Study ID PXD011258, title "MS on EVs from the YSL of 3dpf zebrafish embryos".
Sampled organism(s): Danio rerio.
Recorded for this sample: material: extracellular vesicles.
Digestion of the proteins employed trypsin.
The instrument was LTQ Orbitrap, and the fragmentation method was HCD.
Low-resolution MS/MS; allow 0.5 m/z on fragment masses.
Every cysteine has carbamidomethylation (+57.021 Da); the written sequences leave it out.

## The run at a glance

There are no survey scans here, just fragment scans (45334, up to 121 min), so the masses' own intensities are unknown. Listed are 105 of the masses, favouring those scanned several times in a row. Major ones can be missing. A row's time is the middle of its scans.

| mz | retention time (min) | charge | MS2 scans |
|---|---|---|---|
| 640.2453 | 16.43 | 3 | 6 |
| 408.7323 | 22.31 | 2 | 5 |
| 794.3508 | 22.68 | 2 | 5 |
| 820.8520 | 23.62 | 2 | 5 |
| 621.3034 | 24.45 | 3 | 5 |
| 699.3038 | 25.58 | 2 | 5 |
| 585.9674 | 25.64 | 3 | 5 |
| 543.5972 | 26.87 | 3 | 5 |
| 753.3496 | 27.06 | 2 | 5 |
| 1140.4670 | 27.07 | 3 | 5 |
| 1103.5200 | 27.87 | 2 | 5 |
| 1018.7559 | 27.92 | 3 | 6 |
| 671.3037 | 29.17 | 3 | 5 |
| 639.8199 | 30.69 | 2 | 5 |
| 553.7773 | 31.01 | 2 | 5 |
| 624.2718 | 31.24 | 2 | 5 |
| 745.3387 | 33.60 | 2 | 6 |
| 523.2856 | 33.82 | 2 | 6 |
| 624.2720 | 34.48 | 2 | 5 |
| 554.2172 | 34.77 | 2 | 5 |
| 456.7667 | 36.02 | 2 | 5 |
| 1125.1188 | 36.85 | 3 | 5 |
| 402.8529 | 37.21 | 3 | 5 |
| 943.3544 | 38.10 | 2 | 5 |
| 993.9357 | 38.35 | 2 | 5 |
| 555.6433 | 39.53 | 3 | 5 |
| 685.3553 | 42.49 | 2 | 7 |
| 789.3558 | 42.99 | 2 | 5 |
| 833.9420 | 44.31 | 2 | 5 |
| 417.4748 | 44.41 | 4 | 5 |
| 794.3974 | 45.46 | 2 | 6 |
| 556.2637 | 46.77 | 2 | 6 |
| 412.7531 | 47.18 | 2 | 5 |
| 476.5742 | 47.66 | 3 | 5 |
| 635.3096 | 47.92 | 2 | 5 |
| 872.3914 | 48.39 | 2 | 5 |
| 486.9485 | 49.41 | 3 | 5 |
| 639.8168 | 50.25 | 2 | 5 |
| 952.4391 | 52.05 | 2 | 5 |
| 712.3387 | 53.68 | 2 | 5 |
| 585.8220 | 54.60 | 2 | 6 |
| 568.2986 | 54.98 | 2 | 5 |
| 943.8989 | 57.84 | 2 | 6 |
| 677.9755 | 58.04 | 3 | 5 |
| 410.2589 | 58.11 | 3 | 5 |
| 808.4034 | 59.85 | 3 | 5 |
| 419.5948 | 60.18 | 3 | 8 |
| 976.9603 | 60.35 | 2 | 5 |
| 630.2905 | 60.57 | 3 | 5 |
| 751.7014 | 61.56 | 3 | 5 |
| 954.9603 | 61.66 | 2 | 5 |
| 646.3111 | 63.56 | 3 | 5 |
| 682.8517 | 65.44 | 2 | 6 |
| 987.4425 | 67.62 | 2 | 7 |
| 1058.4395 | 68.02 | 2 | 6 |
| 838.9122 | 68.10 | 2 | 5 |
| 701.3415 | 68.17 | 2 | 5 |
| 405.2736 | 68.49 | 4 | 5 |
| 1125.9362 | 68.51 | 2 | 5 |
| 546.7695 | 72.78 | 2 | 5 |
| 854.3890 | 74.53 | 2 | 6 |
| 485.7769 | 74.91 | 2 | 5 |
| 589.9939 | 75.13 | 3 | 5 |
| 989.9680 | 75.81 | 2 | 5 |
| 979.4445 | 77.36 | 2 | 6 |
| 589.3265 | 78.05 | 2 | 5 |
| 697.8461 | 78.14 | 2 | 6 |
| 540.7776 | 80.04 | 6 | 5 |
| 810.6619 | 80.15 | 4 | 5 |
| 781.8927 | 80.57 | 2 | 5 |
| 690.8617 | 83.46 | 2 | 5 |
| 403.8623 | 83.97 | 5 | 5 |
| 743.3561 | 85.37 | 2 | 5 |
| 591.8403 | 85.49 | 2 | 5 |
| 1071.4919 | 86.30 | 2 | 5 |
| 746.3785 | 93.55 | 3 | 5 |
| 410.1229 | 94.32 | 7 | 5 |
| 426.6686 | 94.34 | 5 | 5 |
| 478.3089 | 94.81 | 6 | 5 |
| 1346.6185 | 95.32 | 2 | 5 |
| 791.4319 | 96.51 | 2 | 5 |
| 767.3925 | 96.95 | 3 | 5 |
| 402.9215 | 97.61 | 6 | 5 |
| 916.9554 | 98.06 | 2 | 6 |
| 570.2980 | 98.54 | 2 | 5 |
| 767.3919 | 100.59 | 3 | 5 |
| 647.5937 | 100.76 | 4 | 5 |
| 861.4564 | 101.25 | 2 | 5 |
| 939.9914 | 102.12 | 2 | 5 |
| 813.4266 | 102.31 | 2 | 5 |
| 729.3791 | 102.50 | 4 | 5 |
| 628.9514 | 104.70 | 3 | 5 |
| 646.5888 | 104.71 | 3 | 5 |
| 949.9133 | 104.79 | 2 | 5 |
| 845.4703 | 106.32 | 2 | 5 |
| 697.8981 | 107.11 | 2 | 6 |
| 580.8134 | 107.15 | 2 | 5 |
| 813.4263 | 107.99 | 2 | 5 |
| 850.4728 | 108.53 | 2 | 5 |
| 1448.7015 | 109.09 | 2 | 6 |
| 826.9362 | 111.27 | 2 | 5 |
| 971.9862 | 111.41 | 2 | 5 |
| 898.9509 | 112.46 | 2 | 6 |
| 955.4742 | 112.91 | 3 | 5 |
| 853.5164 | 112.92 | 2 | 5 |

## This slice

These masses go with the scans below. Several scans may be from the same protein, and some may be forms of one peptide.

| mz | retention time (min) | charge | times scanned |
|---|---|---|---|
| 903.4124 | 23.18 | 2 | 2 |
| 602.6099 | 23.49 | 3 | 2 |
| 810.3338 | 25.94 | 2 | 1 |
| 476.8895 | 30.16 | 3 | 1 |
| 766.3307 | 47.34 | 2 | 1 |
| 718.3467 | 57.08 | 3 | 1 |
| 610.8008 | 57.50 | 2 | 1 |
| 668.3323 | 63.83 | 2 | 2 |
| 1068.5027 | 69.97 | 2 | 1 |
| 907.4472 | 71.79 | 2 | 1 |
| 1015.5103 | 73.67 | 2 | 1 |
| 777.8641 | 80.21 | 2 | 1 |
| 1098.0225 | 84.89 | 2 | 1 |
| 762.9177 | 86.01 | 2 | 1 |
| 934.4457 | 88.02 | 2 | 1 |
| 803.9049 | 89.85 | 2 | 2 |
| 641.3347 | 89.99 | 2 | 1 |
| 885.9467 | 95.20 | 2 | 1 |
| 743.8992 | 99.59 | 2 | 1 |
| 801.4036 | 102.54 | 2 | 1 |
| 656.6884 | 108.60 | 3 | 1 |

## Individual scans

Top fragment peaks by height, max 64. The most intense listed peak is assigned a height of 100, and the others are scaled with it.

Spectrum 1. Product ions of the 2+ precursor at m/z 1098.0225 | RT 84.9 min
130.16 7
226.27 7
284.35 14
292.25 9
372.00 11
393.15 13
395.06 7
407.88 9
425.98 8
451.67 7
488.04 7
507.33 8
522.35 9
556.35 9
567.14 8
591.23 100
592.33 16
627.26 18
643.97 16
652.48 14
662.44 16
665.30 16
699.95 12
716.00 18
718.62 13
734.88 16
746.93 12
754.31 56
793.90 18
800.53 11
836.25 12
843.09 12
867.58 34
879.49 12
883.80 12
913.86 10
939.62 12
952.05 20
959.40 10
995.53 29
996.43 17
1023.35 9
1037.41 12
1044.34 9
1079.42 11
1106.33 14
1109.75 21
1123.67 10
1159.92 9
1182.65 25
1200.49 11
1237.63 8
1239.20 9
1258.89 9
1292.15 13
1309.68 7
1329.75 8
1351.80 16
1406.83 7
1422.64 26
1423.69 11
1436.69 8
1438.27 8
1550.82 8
Shortlist:
1. DGVGSQTQADLQGALYPTSMR, probability 0.99
Protein: FRAS1-related extracellular matrix protein 2a isoform X1 (frem2a, A0ACD6B5C5)
Assigned peaks: y5 = 591.23 | y6 = 754.31 | y7 = 867.58 | y9 = 995.53 | y13 = 1422.64 | b7-H2O = 627.26 | y9 13C = 996.43 | y5 13C = 592.33 | y3 = 393.15 | b12 = 1200.49 | y10 = 1123.67 | b10 = 959.40 | y14 = 1550.82

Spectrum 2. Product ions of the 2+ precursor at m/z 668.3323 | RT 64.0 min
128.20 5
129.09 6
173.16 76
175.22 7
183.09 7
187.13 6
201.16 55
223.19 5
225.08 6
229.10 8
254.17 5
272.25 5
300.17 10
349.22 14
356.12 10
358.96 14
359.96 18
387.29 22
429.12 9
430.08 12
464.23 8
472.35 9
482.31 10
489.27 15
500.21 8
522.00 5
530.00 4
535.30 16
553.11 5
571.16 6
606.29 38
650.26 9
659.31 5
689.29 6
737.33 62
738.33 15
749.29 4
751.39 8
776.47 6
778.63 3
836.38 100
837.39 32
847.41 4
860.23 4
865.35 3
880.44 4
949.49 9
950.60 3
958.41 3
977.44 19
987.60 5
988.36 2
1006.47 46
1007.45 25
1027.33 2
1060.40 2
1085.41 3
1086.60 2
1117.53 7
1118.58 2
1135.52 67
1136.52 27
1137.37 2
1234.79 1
Shortlist:
1. TVEGIVMAADSSR, probability 0.99
Protein: Sarcalumenin (srl, A0AUR2)
Assigned peaks: y8 = 836.38 | a2 = 173.16 | y11 = 1135.52 | y7 = 737.33 | b2 = 201.16 | y10 = 1006.47 | y6 = 606.29 | y8 13C = 837.39 | y11 13C = 1136.52 | y10 13C = 1007.45 | b4 = 387.29 | y5 = 535.30 | y7 13C = 738.33 | y3 = 349.22 | b5-H2O = 482.31 | a5 = 472.35 | y9 = 949.49 | y4 = 464.23 | b5 = 500.21 | y11-H2O = 1117.53 | y1 = 175.22 | b2-H2O = 183.09 | b10 = 987.60 | precursor-H2O^2 = 659.31 | y9 13C = 950.60

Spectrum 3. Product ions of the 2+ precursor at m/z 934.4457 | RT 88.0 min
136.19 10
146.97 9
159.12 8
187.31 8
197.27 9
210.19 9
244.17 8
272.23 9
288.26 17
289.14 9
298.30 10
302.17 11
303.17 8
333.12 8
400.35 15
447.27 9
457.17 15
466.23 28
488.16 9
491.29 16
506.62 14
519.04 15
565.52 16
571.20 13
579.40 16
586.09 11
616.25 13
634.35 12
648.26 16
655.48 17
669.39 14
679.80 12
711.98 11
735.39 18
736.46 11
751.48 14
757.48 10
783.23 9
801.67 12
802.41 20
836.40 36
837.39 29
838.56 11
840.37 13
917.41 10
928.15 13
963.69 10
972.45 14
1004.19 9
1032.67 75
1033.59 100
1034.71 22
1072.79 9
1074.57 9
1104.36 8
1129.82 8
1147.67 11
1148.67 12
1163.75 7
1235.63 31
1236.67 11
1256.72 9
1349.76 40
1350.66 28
Shortlist:
1. TSSGWDSDPVTGVLYQR, probability 0.99
Protein: Macrophage mannose receptor 1 (mrc1a, A0A0R4INM0)
Assigned peaks: y9 = 1032.67 | y12 = 1349.76 | b8 or y7 = 836.40 | y12 13C = 1350.66 | y3 = 466.23 | y6 = 735.39 | a5 = 491.29 | y4 = 579.40 | b5 = 519.04 | b6-H2O = 616.25 | y15^2 = 840.37 | b6 = 634.35 | y10 = 1147.67 | y6 13C = 736.46 | Imm-Y = 136.19 | Imm-W = 159.12 | y10-H2O = 1129.82 | b4 = 333.12

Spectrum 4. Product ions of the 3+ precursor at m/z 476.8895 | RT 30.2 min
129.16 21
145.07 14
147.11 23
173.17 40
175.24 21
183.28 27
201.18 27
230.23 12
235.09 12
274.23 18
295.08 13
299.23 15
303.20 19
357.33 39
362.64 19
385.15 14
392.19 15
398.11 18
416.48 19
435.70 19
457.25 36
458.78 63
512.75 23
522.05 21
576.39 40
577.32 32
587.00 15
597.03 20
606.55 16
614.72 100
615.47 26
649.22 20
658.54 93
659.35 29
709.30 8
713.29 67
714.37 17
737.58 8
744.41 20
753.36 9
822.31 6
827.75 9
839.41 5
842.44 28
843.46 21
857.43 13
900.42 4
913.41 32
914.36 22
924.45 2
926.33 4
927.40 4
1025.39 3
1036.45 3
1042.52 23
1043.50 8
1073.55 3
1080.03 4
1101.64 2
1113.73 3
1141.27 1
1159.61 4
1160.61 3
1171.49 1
Shortlist:
1. LSGEEAEHCLQR, probability 0.99
Protein: Reticulon (rtn2a, A0A8M2B4B6)
Assigned peaks: y10^2 = 614.72 | y11^2 = 658.54 | y5 = 713.29 | y4 = 576.39 | a2 = 173.17 | y5^2 = 357.33 | y7^2 = 457.25 | y7 = 913.41 | y6 = 842.44 | b2 = 201.18 | b2-H2O = 183.28 | y8 = 1042.52 | y8-H2O^2 = 512.75 | y7 13C = 914.36 | y8^2 = 522.05 | y1 = 175.24 | y2 = 303.20 | y3 = 416.48 | y5 13C = 714.37 | a3 = 230.23 | y8 13C = 1043.50 | y9 = 1171.49

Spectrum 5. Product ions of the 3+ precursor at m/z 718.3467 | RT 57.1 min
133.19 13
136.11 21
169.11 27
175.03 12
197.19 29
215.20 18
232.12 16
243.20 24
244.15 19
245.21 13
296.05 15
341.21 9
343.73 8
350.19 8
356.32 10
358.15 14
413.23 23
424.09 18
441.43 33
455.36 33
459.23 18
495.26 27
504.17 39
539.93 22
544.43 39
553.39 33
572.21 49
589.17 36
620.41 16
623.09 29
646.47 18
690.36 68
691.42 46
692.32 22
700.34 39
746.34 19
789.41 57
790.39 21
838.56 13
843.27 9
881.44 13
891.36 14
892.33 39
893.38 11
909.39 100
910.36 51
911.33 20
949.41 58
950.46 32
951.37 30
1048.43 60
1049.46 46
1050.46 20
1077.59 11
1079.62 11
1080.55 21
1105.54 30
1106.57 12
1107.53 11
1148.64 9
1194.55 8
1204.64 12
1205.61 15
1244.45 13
Shortlist:
1. QSAHPPAGYPVVCVTACNPK, probability 0.99
Protein: FRAS1-related extracellular matrix protein 2a isoform X1 (frem2a, A0ACD6B5C5)
Assigned peaks: b9 = 909.39 | y6 = 690.36 | y9 = 1048.43 | y8 = 949.41 | y7 = 789.41 | b9 13C = 910.36 | y5-NH3 = 572.21 | y9 13C = 1049.46 | b11-H2O^2 = 544.43 | b10^2 or b5-NH3 = 504.17 | y5 = 589.17 | b9^2 = 455.36 | b11^2 = 553.39 | y8 13C = 950.46 | b11 = 1105.54 | y11^2 or y17^3 = 623.09 | y7 13C = 790.39 | Imm-Y = 136.11 | y2 = 244.15 | b8 = 746.34 | b4 = 424.09 | y3 = 358.15 | b9-H2O = 891.36 | a9 = 881.44 | b11 13C = 1106.57 | b12 = 1204.64 | y3-NH3 = 341.21

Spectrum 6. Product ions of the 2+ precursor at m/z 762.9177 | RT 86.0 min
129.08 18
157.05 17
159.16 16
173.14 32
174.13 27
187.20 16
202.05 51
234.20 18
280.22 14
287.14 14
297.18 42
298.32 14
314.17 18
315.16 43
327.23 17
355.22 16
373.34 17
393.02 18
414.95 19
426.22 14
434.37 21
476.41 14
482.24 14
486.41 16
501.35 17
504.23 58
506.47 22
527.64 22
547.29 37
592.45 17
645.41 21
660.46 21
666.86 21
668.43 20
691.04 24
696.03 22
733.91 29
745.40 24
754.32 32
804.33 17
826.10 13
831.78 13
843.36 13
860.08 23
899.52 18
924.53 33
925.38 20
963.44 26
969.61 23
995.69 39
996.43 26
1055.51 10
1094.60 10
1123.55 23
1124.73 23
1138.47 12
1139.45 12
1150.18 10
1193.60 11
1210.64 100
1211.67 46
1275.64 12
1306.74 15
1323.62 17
Shortlist:
1. NSISQAYTILTVSK, probability 0.99
Protein: Macrophage mannose receptor 1 (mrc1a, A0A0R4INM0)
Assigned peaks: y11 = 1210.64 | b2 = 202.05 | y11 13C = 1211.67 | b3 = 315.16 | b3-H2O = 297.18 | y9 = 995.69 | y5 = 547.29 | y8 = 924.53 | precursor-H2O^2 = 754.32 | y10 = 1123.55 | y6 = 660.46 | y4 = 434.37 | y8 13C = 925.38 | y1-H2O = 129.08 | y2 = 234.20 | y12 = 1323.62 | y12-NH3 = 1306.74 | a3 = 287.14 | y11-NH3 = 1193.60

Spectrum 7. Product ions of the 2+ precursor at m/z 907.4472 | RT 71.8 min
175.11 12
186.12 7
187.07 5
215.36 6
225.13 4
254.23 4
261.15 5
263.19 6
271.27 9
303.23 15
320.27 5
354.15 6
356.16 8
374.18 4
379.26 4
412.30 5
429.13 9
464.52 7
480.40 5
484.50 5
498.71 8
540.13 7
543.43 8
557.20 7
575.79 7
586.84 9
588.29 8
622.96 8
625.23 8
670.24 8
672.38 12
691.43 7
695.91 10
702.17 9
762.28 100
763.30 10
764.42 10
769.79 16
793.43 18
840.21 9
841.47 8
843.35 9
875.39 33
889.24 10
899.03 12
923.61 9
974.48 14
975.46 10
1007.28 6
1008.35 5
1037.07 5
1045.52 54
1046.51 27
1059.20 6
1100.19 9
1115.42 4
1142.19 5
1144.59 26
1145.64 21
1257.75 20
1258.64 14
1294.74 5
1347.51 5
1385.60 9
Shortlist:
1. GQENQLVAVIPCSDQR, probability 0.99
Protein: Tmem106a protein (tmem106a, Q7ZW67)
Assigned peaks: y6 = 762.28 | y9 = 1045.52 | y7 = 875.39 | y9 13C = 1046.51 | y10 = 1144.59 | y10 13C = 1145.64 | y11 = 1257.75 | y2 = 303.23 | y8 = 974.48 | y11 13C = 1258.64 | y1 = 175.11 | y6 13C = 763.30 | y8 13C = 975.46 | y12 = 1385.60 | b4 = 429.13 | b6 = 670.24 | b5 = 557.20 | b5-NH3 = 540.13 | b2 = 186.12 | b4-NH3 = 412.30

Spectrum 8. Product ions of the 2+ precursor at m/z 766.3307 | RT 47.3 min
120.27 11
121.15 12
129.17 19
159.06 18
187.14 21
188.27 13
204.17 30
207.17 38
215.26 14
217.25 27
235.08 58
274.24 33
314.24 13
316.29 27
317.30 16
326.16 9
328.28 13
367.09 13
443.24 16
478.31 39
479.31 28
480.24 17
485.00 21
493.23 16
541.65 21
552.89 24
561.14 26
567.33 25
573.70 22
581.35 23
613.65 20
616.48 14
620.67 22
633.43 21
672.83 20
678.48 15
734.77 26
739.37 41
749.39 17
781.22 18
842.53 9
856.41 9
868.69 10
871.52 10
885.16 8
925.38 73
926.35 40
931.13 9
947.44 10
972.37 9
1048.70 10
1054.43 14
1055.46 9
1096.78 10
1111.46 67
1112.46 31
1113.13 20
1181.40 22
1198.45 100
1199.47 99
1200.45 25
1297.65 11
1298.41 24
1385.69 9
Shortlist: no confident match

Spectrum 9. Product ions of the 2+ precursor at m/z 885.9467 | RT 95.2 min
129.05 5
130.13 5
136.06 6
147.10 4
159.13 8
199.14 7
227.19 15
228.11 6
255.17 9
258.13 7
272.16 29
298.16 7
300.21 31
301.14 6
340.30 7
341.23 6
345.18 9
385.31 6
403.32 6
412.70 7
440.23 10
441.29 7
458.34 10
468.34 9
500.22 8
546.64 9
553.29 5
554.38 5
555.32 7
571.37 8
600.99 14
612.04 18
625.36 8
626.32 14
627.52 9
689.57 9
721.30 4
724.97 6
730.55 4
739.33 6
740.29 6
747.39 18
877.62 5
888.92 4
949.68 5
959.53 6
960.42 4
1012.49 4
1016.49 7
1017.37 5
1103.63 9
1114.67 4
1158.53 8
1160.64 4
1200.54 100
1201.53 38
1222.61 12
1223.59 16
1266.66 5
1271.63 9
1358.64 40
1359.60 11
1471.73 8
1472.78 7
Shortlist:
1. WLISAPSGPDGVTSPMR, probability 0.95
Protein: FRAS1-related extracellular matrix protein 2a isoform X1 (frem2a, A0ACD6B5C5)
Assigned peaks: y12 = 1200.54 | y14 = 1358.64 | y12 13C = 1201.53 | b2 = 300.21 | a2 = 272.16 | y7 = 747.39 | y12^2 = 600.99 | y14 13C = 1359.60 | y11 = 1103.63 | y13 = 1271.63 | y15 = 1471.73 | b5 = 571.37 | b4 = 500.22 | y10 = 1016.49 | y15 13C = 1472.78 | y9 = 959.53 | y3 = 403.32 | a3 = 385.31 | y10 13C = 1017.37 | b5-H2O = 553.29 | y9 13C = 960.42

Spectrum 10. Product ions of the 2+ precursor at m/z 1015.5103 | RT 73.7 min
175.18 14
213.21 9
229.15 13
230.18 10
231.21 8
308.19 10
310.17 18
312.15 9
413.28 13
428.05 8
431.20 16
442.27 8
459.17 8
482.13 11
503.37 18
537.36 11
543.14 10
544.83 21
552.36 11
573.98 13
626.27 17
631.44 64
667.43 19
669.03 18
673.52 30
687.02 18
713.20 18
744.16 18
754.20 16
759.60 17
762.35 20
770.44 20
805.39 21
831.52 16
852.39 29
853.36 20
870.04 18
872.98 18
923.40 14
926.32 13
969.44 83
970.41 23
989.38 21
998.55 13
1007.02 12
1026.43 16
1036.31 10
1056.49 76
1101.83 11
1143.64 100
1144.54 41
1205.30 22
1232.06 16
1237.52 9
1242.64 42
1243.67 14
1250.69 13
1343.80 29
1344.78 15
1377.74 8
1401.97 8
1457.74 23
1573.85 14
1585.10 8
Shortlist:
1. ETIDNNTVSSPLQSLQQR, probability 0.99
Protein: Eukaryotic translation initiation factor 3 subunit E-A (eif3ea, Q6DRI1) (or a close relative)
Assigned peaks: y10 = 1143.64 | y8 = 969.44 | y9 = 1056.49 | y5 = 631.44 | y11 = 1242.64 | y10 13C = 1144.54 | y12 = 1343.80 | y8 13C = 970.41 | y13 = 1457.74 | b7-H2O = 770.44 | b6 = 687.02 | y6 = 759.60 | y3 = 431.20 | y12 13C = 1344.78 | y1 = 175.18 | y11 13C = 1243.67 | y3-H2O = 413.28 | b2-H2O = 213.21 | b4 = 459.17

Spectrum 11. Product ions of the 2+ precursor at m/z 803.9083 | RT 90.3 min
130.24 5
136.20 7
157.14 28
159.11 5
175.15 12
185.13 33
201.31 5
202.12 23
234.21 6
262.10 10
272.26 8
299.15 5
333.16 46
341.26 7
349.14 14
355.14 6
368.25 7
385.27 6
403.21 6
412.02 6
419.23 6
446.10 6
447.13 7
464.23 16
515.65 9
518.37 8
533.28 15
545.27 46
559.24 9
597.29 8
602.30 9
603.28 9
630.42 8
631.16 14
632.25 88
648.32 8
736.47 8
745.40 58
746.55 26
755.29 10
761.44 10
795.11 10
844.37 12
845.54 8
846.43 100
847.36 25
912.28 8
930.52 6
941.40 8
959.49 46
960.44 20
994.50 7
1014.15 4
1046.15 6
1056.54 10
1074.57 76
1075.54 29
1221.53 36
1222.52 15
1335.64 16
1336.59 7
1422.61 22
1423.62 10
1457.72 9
Shortlist:
1. ALSNFDLTLSPDGTR, probability 0.99
Protein: FRAS1-related extracellular matrix protein 2a isoform X1 (frem2a, A0ACD6B5C5)
Assigned peaks: y8 = 846.43 | y6 = 632.25 | y10 = 1074.57 | y7 = 745.40 | y9 = 959.49 | y3 = 333.16 | y5 = 545.27 | y11 = 1221.53 | b2 = 185.13 | y10 13C = 1075.54 | a2 or y1-H2O = 157.14 | y7 13C = 746.55 | y8 13C = 847.36 | y13 = 1422.61 | y9 13C = 960.44 | y12 = 1335.64 | y11 13C = 1222.52 | b5 = 533.28 | b6-NH3 = 631.16 | y1 = 175.15 | b8-H2O = 844.37 | y13 13C = 1423.62 | y10-H2O = 1056.54 | b7 = 761.44 | precursor-H2O^2 = 795.11 | y11-H2O^2 = 602.30 | b6-H2O = 630.42 | b6 = 648.32 | b3 = 272.26 | b4-H2O = 368.25 | y12 13C = 1336.59

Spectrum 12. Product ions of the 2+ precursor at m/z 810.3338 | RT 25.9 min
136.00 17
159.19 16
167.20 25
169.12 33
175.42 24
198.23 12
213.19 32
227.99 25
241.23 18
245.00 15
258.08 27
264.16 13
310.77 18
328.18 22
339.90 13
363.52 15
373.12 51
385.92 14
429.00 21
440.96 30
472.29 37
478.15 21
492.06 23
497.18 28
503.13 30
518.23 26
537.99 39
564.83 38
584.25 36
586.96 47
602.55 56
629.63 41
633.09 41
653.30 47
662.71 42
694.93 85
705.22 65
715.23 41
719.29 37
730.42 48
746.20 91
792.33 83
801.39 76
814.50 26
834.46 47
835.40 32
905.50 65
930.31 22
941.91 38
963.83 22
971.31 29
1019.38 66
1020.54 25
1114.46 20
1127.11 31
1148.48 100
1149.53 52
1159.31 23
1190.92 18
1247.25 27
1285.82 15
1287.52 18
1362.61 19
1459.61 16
Shortlist:
1. CPDVENAENADTER, probability 0.99
Protein: Phospholipid phosphatase 2 (plpp2a, E7F890)
Assigned peaks: y10 = 1148.48 | precursor-H2O^2 = 801.39 | y9 = 1019.38 | y6 = 705.22 | y8 = 905.50 | y10 13C = 1149.53 | b3 = 373.12 | y13^2 = 730.42 | y7 = 834.46 | b6 = 715.23 | b4 = 472.29 | y7 13C = 835.40 | y4-NH3 = 503.13 | b2 = 258.08 | y9 13C = 1020.54 | y12 = 1362.61 | y13 = 1459.61

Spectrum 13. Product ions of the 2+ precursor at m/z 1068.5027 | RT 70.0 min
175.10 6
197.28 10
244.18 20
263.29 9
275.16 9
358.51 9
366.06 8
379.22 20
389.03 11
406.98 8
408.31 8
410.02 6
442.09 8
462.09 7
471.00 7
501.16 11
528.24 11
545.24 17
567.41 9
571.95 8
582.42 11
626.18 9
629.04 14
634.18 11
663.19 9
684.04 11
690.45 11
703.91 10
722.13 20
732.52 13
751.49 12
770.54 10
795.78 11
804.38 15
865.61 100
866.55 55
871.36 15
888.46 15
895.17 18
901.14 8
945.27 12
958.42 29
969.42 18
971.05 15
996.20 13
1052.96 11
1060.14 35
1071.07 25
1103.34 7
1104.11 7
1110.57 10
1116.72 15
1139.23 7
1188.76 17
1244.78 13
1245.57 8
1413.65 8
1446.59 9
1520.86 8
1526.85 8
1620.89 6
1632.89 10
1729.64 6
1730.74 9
Against scan 5, this peptide measures about 17.03 Da lighter. Shared peaks include that scan's y2, y3 and y6.
Shortlist:
1. (pyro)-QSAHPPAGYPVVCVTACNPK, probability 0.99
Protein: FRAS1-related extracellular matrix protein 2a isoform X1 (frem2a, A0ACD6B5C5)
Assigned peaks: y16^2 = 865.61 | a4 = 379.22 | y2 = 244.18 | y11 = 1244.78 | y6 = 690.45 | y15 = 1632.89 | y3 = 358.51

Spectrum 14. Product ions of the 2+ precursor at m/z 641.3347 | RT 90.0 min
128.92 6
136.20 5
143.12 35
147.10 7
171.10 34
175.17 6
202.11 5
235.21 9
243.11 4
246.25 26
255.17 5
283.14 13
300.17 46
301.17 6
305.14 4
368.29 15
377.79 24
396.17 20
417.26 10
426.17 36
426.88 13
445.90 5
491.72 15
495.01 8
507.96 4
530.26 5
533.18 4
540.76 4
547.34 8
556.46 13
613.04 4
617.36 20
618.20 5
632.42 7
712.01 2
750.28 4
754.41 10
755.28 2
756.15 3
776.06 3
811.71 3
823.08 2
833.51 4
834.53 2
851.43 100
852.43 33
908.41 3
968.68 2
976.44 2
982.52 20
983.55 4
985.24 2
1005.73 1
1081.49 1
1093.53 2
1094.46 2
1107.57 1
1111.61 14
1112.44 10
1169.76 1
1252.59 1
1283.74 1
Shortlist:
1. GIEMPHSLLER, probability 0.99
Protein: Sarcalumenin (srl, A0AUR2)
Assigned peaks: y7 = 851.43 | b3 = 300.17 | y7^2 = 426.17 | a2 = 143.12 | b2 = 171.10 | y7 13C = 852.43 | y6^2 = 377.79 | y5 = 617.36 | y8 = 982.52 | y8^2 = 491.72 | y9 = 1111.61 | y9^2 = 556.46 | b3-NH3 = 283.14 | y3 = 417.26 | y6 = 754.41 | y9 13C = 1112.44 | y9-H2O^2 = 547.34 | precursor-H2O^2 = 632.42 | y1 = 175.17 | y4 = 530.26 | y5 13C = 618.20 | y8 13C = 983.55 | y10^2 = 613.04 | y7-H2O = 833.51 | y9-H2O = 1093.53 | y6 13C = 755.28 | b10 = 1107.57

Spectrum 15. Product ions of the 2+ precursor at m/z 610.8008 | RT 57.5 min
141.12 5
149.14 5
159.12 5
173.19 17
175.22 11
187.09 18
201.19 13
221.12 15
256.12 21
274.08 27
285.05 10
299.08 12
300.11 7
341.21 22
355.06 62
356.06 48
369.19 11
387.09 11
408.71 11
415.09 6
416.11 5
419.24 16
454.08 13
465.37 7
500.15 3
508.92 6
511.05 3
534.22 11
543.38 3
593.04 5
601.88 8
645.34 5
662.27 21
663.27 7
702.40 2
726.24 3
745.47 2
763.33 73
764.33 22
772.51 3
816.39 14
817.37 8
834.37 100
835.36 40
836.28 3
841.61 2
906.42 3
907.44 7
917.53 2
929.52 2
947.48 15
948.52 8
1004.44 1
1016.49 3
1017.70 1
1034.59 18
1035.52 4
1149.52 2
Shortlist:
1. ADSLATQDLMR, probability 0.99
Protein: Sarcalumenin (srl, A0AUR2)
Assigned peaks: y7 = 834.37 | y6 = 763.33 | y7 13C = 835.36 | b3 = 274.08 | y6 13C = 764.33 | y5 = 662.27 | b3-H2O = 256.12 | b2 = 187.09 | y9 = 1034.59 | y3 = 419.24 | y8 = 947.48 | y7-H2O = 816.39 | b4-H2O = 369.19 | b4 = 387.09 | y7-H2O^2 = 408.71 | y1 = 175.22 | y4 = 534.22 | y8 13C = 948.52 | precursor-H2O^2 = 601.88 | y5 13C = 663.27 | a2 = 159.12 | y5-NH3 = 645.34 | y9 13C = 1035.52 | y9-H2O = 1016.49 | y6-H2O = 745.47 | y8-H2O = 929.52 | y10 = 1149.52

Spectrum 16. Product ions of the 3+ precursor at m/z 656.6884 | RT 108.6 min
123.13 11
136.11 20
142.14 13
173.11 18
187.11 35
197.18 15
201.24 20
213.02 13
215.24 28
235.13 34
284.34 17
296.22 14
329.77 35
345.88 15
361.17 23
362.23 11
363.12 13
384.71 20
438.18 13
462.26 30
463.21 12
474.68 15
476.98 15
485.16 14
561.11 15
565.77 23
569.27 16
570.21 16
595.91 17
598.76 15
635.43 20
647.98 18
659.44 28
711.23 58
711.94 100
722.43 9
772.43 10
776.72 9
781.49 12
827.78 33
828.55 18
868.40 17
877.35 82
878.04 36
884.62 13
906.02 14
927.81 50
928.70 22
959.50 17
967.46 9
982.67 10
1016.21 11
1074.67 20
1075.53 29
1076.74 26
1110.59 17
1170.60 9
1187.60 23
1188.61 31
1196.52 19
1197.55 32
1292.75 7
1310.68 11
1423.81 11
Shortlist:
1. LTVTMPHIDGMLPVVSTR as its M+1 isotope, probability 0.99
Protein: FRAS1-related extracellular matrix protein 2a isoform X1 (frem2a, A0ACD6B5C5)
Assigned peaks: y16^2 = 877.35 | y13^2 = 711.23 | y17^2 = 927.81 | y6^2 = 329.77 | a2 = 187.11 | y15^2 = 827.78 | y4 = 462.26 | b2 = 215.24 | y11 = 1187.60 | y10 = 1074.67 | b11 = 1196.52 | y9 = 959.50 | y13^3 = 474.68 | b2-H2O = 197.18 | b11^2 = 598.76 | b3-H2O = 296.22 | y3 = 363.12 | y8-H2O = 884.62 | y4 13C = 463.21 | b12-NH3 = 1292.75

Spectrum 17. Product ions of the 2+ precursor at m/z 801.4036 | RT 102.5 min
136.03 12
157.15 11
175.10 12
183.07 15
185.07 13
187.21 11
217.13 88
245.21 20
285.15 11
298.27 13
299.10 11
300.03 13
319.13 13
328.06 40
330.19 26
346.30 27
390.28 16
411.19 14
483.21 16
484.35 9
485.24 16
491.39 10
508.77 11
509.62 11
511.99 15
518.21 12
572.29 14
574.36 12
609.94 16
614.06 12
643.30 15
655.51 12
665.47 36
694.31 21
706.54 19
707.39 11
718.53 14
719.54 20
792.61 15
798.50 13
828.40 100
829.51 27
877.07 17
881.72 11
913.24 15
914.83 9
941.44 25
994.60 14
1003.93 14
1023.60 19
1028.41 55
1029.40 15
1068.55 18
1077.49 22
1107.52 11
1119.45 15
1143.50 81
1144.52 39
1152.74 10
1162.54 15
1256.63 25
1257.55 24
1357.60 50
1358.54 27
Shortlist:
1. MITLDSIYFQAGSR, probability 0.99
Protein: FRAS1-related extracellular matrix protein 2a isoform X1 (frem2a, A0ACD6B5C5)
Assigned peaks: y7 = 828.40 | a2 = 217.13 | y10 = 1143.50 | y9 = 1028.41 | y12 = 1357.60 | b3-H2O = 328.06 | y10 13C = 1144.52 | y6 = 665.47 | b3 = 346.30 | y12 13C = 1358.54 | y7 13C = 829.51 | y8 = 941.44 | y11 = 1256.63 | y11 13C = 1257.55 | b2 = 245.21 | y4 = 390.28 | y9 13C = 1029.40 | precursor-H2O^2 = 792.61 | b6-H2O = 643.30 | y10^2 = 572.29 | y3 = 319.13 | y5 = 518.21 | b5 = 574.36 | y1 = 175.10 | Imm-Y = 136.03 | y1-H2O = 157.15

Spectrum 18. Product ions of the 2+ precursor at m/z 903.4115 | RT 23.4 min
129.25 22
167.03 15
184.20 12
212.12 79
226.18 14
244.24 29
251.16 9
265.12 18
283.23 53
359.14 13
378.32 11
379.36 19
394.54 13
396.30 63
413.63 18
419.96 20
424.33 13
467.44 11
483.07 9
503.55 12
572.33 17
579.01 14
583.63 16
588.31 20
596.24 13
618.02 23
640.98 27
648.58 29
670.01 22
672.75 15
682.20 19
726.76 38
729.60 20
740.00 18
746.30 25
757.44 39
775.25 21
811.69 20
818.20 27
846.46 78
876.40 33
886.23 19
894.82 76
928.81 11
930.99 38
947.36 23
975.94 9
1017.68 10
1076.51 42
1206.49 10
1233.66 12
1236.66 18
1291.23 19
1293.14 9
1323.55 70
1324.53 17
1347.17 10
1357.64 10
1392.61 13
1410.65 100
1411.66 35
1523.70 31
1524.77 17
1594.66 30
Shortlist:
1. NPALSSCEATGCGEKPK, probability 0.99
Protein: Sarcalumenin (srl, A0AUR2)
Assigned peaks: y13 = 1410.65 | b2 = 212.12 | y16^2 = 846.46 | precursor-H2O^2 = 894.82 | y12 = 1323.55 | b4 = 396.30 | b3 = 283.23 | y10 = 1076.51 | y13 13C = 1411.66 | y8 = 876.40 | y14 = 1523.70 | y15 = 1594.66 | y2 = 244.24 | y9 = 947.36 | y1-H2O = 129.25 | y7 = 775.25 | b4-NH3 = 379.36 | y11 = 1236.66 | b3-H2O = 265.12 | y14 13C = 1524.77 | y12 13C = 1324.53 | y2-H2O = 226.18 | y13-H2O = 1392.61 | a2 = 184.20 | b4-H2O = 378.32 | b5 = 483.07

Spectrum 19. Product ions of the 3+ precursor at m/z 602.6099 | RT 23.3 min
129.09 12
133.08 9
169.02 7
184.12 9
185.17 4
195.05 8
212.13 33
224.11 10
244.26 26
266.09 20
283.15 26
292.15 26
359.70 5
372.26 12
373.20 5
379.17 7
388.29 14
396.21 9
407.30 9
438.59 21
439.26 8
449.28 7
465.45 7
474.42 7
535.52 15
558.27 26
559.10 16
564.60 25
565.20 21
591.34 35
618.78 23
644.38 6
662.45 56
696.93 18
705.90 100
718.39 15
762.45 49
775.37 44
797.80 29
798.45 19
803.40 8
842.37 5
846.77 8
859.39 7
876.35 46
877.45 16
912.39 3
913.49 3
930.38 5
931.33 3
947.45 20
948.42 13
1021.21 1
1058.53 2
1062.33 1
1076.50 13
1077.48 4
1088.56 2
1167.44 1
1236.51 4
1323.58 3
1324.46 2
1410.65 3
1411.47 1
Same neutral mass as scan 18, at another charge and at about the same time. Recurring here: that scan's y7, y8, y9, y10, y11, y12, y13 and y16^2.
Shortlist:
1. NPALSSCEATGCGEKPK, probability 0.99
Protein: Sarcalumenin (srl, A0AUR2)
Assigned peaks: y13^2 = 705.90 | y12^2 = 662.45 | y14^2 = 762.45 | y8 = 876.35 | y7 = 775.37 | b2 = 212.13 | y15^2 = 797.80 | y2 = 244.26 | y5 = 558.27 | b3 = 283.15 | y16^3 = 564.60 | y11^2 = 618.78 | y8^2 = 438.59 | b3-NH3 = 266.09 | y9 = 947.45 | y13-H2O^2 = 696.93 | y8 13C = 877.45 | y6 = 718.39 | y7^2 = 388.29 | y9 13C = 948.42 | y10 = 1076.50 | y1-H2O = 129.09 | y3 = 372.26 | a2 = 184.12 | b4 = 396.21 | b2-NH3 = 195.05 | y16^2 = 846.77 | b4-NH3 = 379.17 | b8 = 859.39 | y9^2 = 474.42 | b13-H2O^2 = 644.38 | b8-NH3 = 842.37 | b9 = 930.38 | y11 = 1236.51 | y10 13C = 1077.48 | y13 = 1410.65 | b9 13C = 931.33 | y12 = 1323.58 | b9-H2O = 912.39 | y12 13C = 1324.46 | y10-H2O = 1058.53 | b11 = 1088.56 | y13 13C = 1411.47

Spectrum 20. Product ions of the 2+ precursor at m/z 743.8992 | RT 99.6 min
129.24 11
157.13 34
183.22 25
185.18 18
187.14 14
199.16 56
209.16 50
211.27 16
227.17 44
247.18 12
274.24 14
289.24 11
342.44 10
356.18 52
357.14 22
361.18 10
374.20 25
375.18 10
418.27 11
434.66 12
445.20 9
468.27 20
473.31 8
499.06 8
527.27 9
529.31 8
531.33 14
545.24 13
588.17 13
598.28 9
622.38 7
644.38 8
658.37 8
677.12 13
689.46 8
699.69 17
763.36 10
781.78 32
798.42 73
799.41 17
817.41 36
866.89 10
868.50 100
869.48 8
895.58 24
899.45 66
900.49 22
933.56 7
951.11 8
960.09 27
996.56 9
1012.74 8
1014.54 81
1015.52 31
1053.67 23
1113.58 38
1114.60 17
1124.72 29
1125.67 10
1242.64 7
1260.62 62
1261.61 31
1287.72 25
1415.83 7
Shortlist:
1. (+26)-VTFVDTPGIIENR, probability 0.75
2. none of these, probability 0.25
Protein: Sarcalumenin (srl, A0AUR2), if the peptide is right
Assigned peaks: y9 = 1014.54 | y7 = 798.42 | y8 = 899.45 | y11 = 1260.62 | a2 = 199.16 | b3-H2O = 356.18 | b2-H2O = 209.16 | b2 = 227.17 | y10 = 1113.58 | y1-H2O = 157.13 | y9 13C = 1015.52 | y11 13C = 1261.61 | b3 = 374.20 | y8 13C = 900.49 | y7 13C = 799.41 | y10 13C = 1114.60 | y4 = 531.33 | b5 = 588.17 | y2 = 289.24 | y3 = 418.27 | a4 = 445.20 | y9-H2O = 996.56 | y5 = 644.38 | b6 = 689.46 | b4 = 473.31 | y11-H2O = 1242.64

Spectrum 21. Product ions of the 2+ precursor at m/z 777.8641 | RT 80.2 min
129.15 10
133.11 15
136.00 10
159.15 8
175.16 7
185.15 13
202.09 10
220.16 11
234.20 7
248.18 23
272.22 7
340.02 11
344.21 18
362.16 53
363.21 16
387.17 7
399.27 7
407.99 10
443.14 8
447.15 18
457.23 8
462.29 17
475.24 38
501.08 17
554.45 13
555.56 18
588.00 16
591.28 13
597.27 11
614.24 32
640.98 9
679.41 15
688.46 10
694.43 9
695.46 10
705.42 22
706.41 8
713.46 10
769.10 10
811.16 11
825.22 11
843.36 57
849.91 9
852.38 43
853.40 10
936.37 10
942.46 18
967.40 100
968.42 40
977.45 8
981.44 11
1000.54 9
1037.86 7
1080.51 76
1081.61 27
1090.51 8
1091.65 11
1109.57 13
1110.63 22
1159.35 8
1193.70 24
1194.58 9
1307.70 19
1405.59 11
Shortlist:
1. CSNLLDFNEVSTR, probability 0.99
Protein: FRAS1-related extracellular matrix protein 2a isoform X1 (frem2a, A0ACD6B5C5)
Assigned peaks: y8 = 967.40 | y9 = 1080.51 | b3 = 362.16 | y7 = 852.38 | y8 13C = 968.42 | b4 = 475.24 | y9 13C = 1081.61 | y10 = 1193.70 | b2 = 248.18 | y6 = 705.42 | y11 = 1307.70 | b3-H2O or y6-H2O^2 = 344.21 | a4 = 447.15 | y4 = 462.29 | y3 = 363.21 | a1 = 133.11 | y5 = 591.28 | a2 = 220.16 | y10^2 = 597.27 | precursor-H2O^2 = 769.10 | y7 13C = 853.40 | y10 13C = 1194.58 | y6 13C = 706.41 | b4-H2O = 457.23 | y1 = 175.16

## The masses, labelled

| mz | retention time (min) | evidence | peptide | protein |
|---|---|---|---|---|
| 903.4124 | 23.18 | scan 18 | NPALSSCEATGCGEKPK | srl |
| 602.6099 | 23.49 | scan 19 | NPALSSCEATGCGEKPK | srl |
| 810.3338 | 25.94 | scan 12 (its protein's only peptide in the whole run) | CPDVENAENADTER | plpp2a (rests on one peptide) |
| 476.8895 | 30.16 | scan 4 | LSGEEAEHCLQR | rtn2a |
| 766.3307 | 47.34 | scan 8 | no label | - |
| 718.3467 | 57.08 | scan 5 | QSAHPPAGYPVVCVTACNPK | frem2a |
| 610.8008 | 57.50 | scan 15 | ADSLATQDLMR | srl |
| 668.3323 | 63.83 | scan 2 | TVEGIVMAADSSR | srl |
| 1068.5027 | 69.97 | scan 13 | (pyro)-QSAHPPAGYPVVCVTACNPK | frem2a |
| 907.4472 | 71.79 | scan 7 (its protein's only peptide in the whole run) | GQENQLVAVIPCSDQR | tmem106a (rests on one peptide) |
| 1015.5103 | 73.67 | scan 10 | ETIDNNTVSSPLQSLQQR | eif3ea (or a close relative) |
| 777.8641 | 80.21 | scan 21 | CSNLLDFNEVSTR | frem2a |
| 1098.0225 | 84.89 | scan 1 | DGVGSQTQADLQGALYPTSMR | frem2a |
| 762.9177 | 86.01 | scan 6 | NSISQAYTILTVSK | mrc1a |
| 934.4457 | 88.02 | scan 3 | TSSGWDSDPVTGVLYQR | mrc1a |
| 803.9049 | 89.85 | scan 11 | ALSNFDLTLSPDGTR | frem2a |
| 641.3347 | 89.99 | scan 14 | GIEMPHSLLER | srl |
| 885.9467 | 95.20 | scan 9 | WLISAPSGPDGVTSPMR | frem2a |
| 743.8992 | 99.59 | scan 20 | (+26)-VTFVDTPGIIENR (uncertain) | srl, if the peptide is right |
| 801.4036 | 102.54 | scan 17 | MITLDSIYFQAGSR | frem2a |
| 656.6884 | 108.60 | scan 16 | LTVTMPHIDGMLPVVSTR as its M+1 isotope | frem2a |

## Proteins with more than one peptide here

- Scans 1, 5, 9, 11, 13, 16, 17 and 21: 7 peptides of FRAS1-related extracellular matrix protein 2a isoform X1 (frem2a, A0ACD6B5C5). These scans cover residues 2335-2354, 2379-2395, 2408-2421, 2486-2518, 2524-2536 and 2658-2678 of its 3119 residues.
- Scans 2, 14, 15, 18 and 19: 4 peptides of Sarcalumenin (srl, A0AUR2). These scans cover residues 154-166, 184-194, 266-276 and 460-476 of its 482 residues. Scan 20 may belong here too.
- Scans 3 and 6: 2 peptides of Macrophage mannose receptor 1 (mrc1a, A0A0R4INM0). These scans cover residues 217-233 and 1126-1139 of its 1440 residues.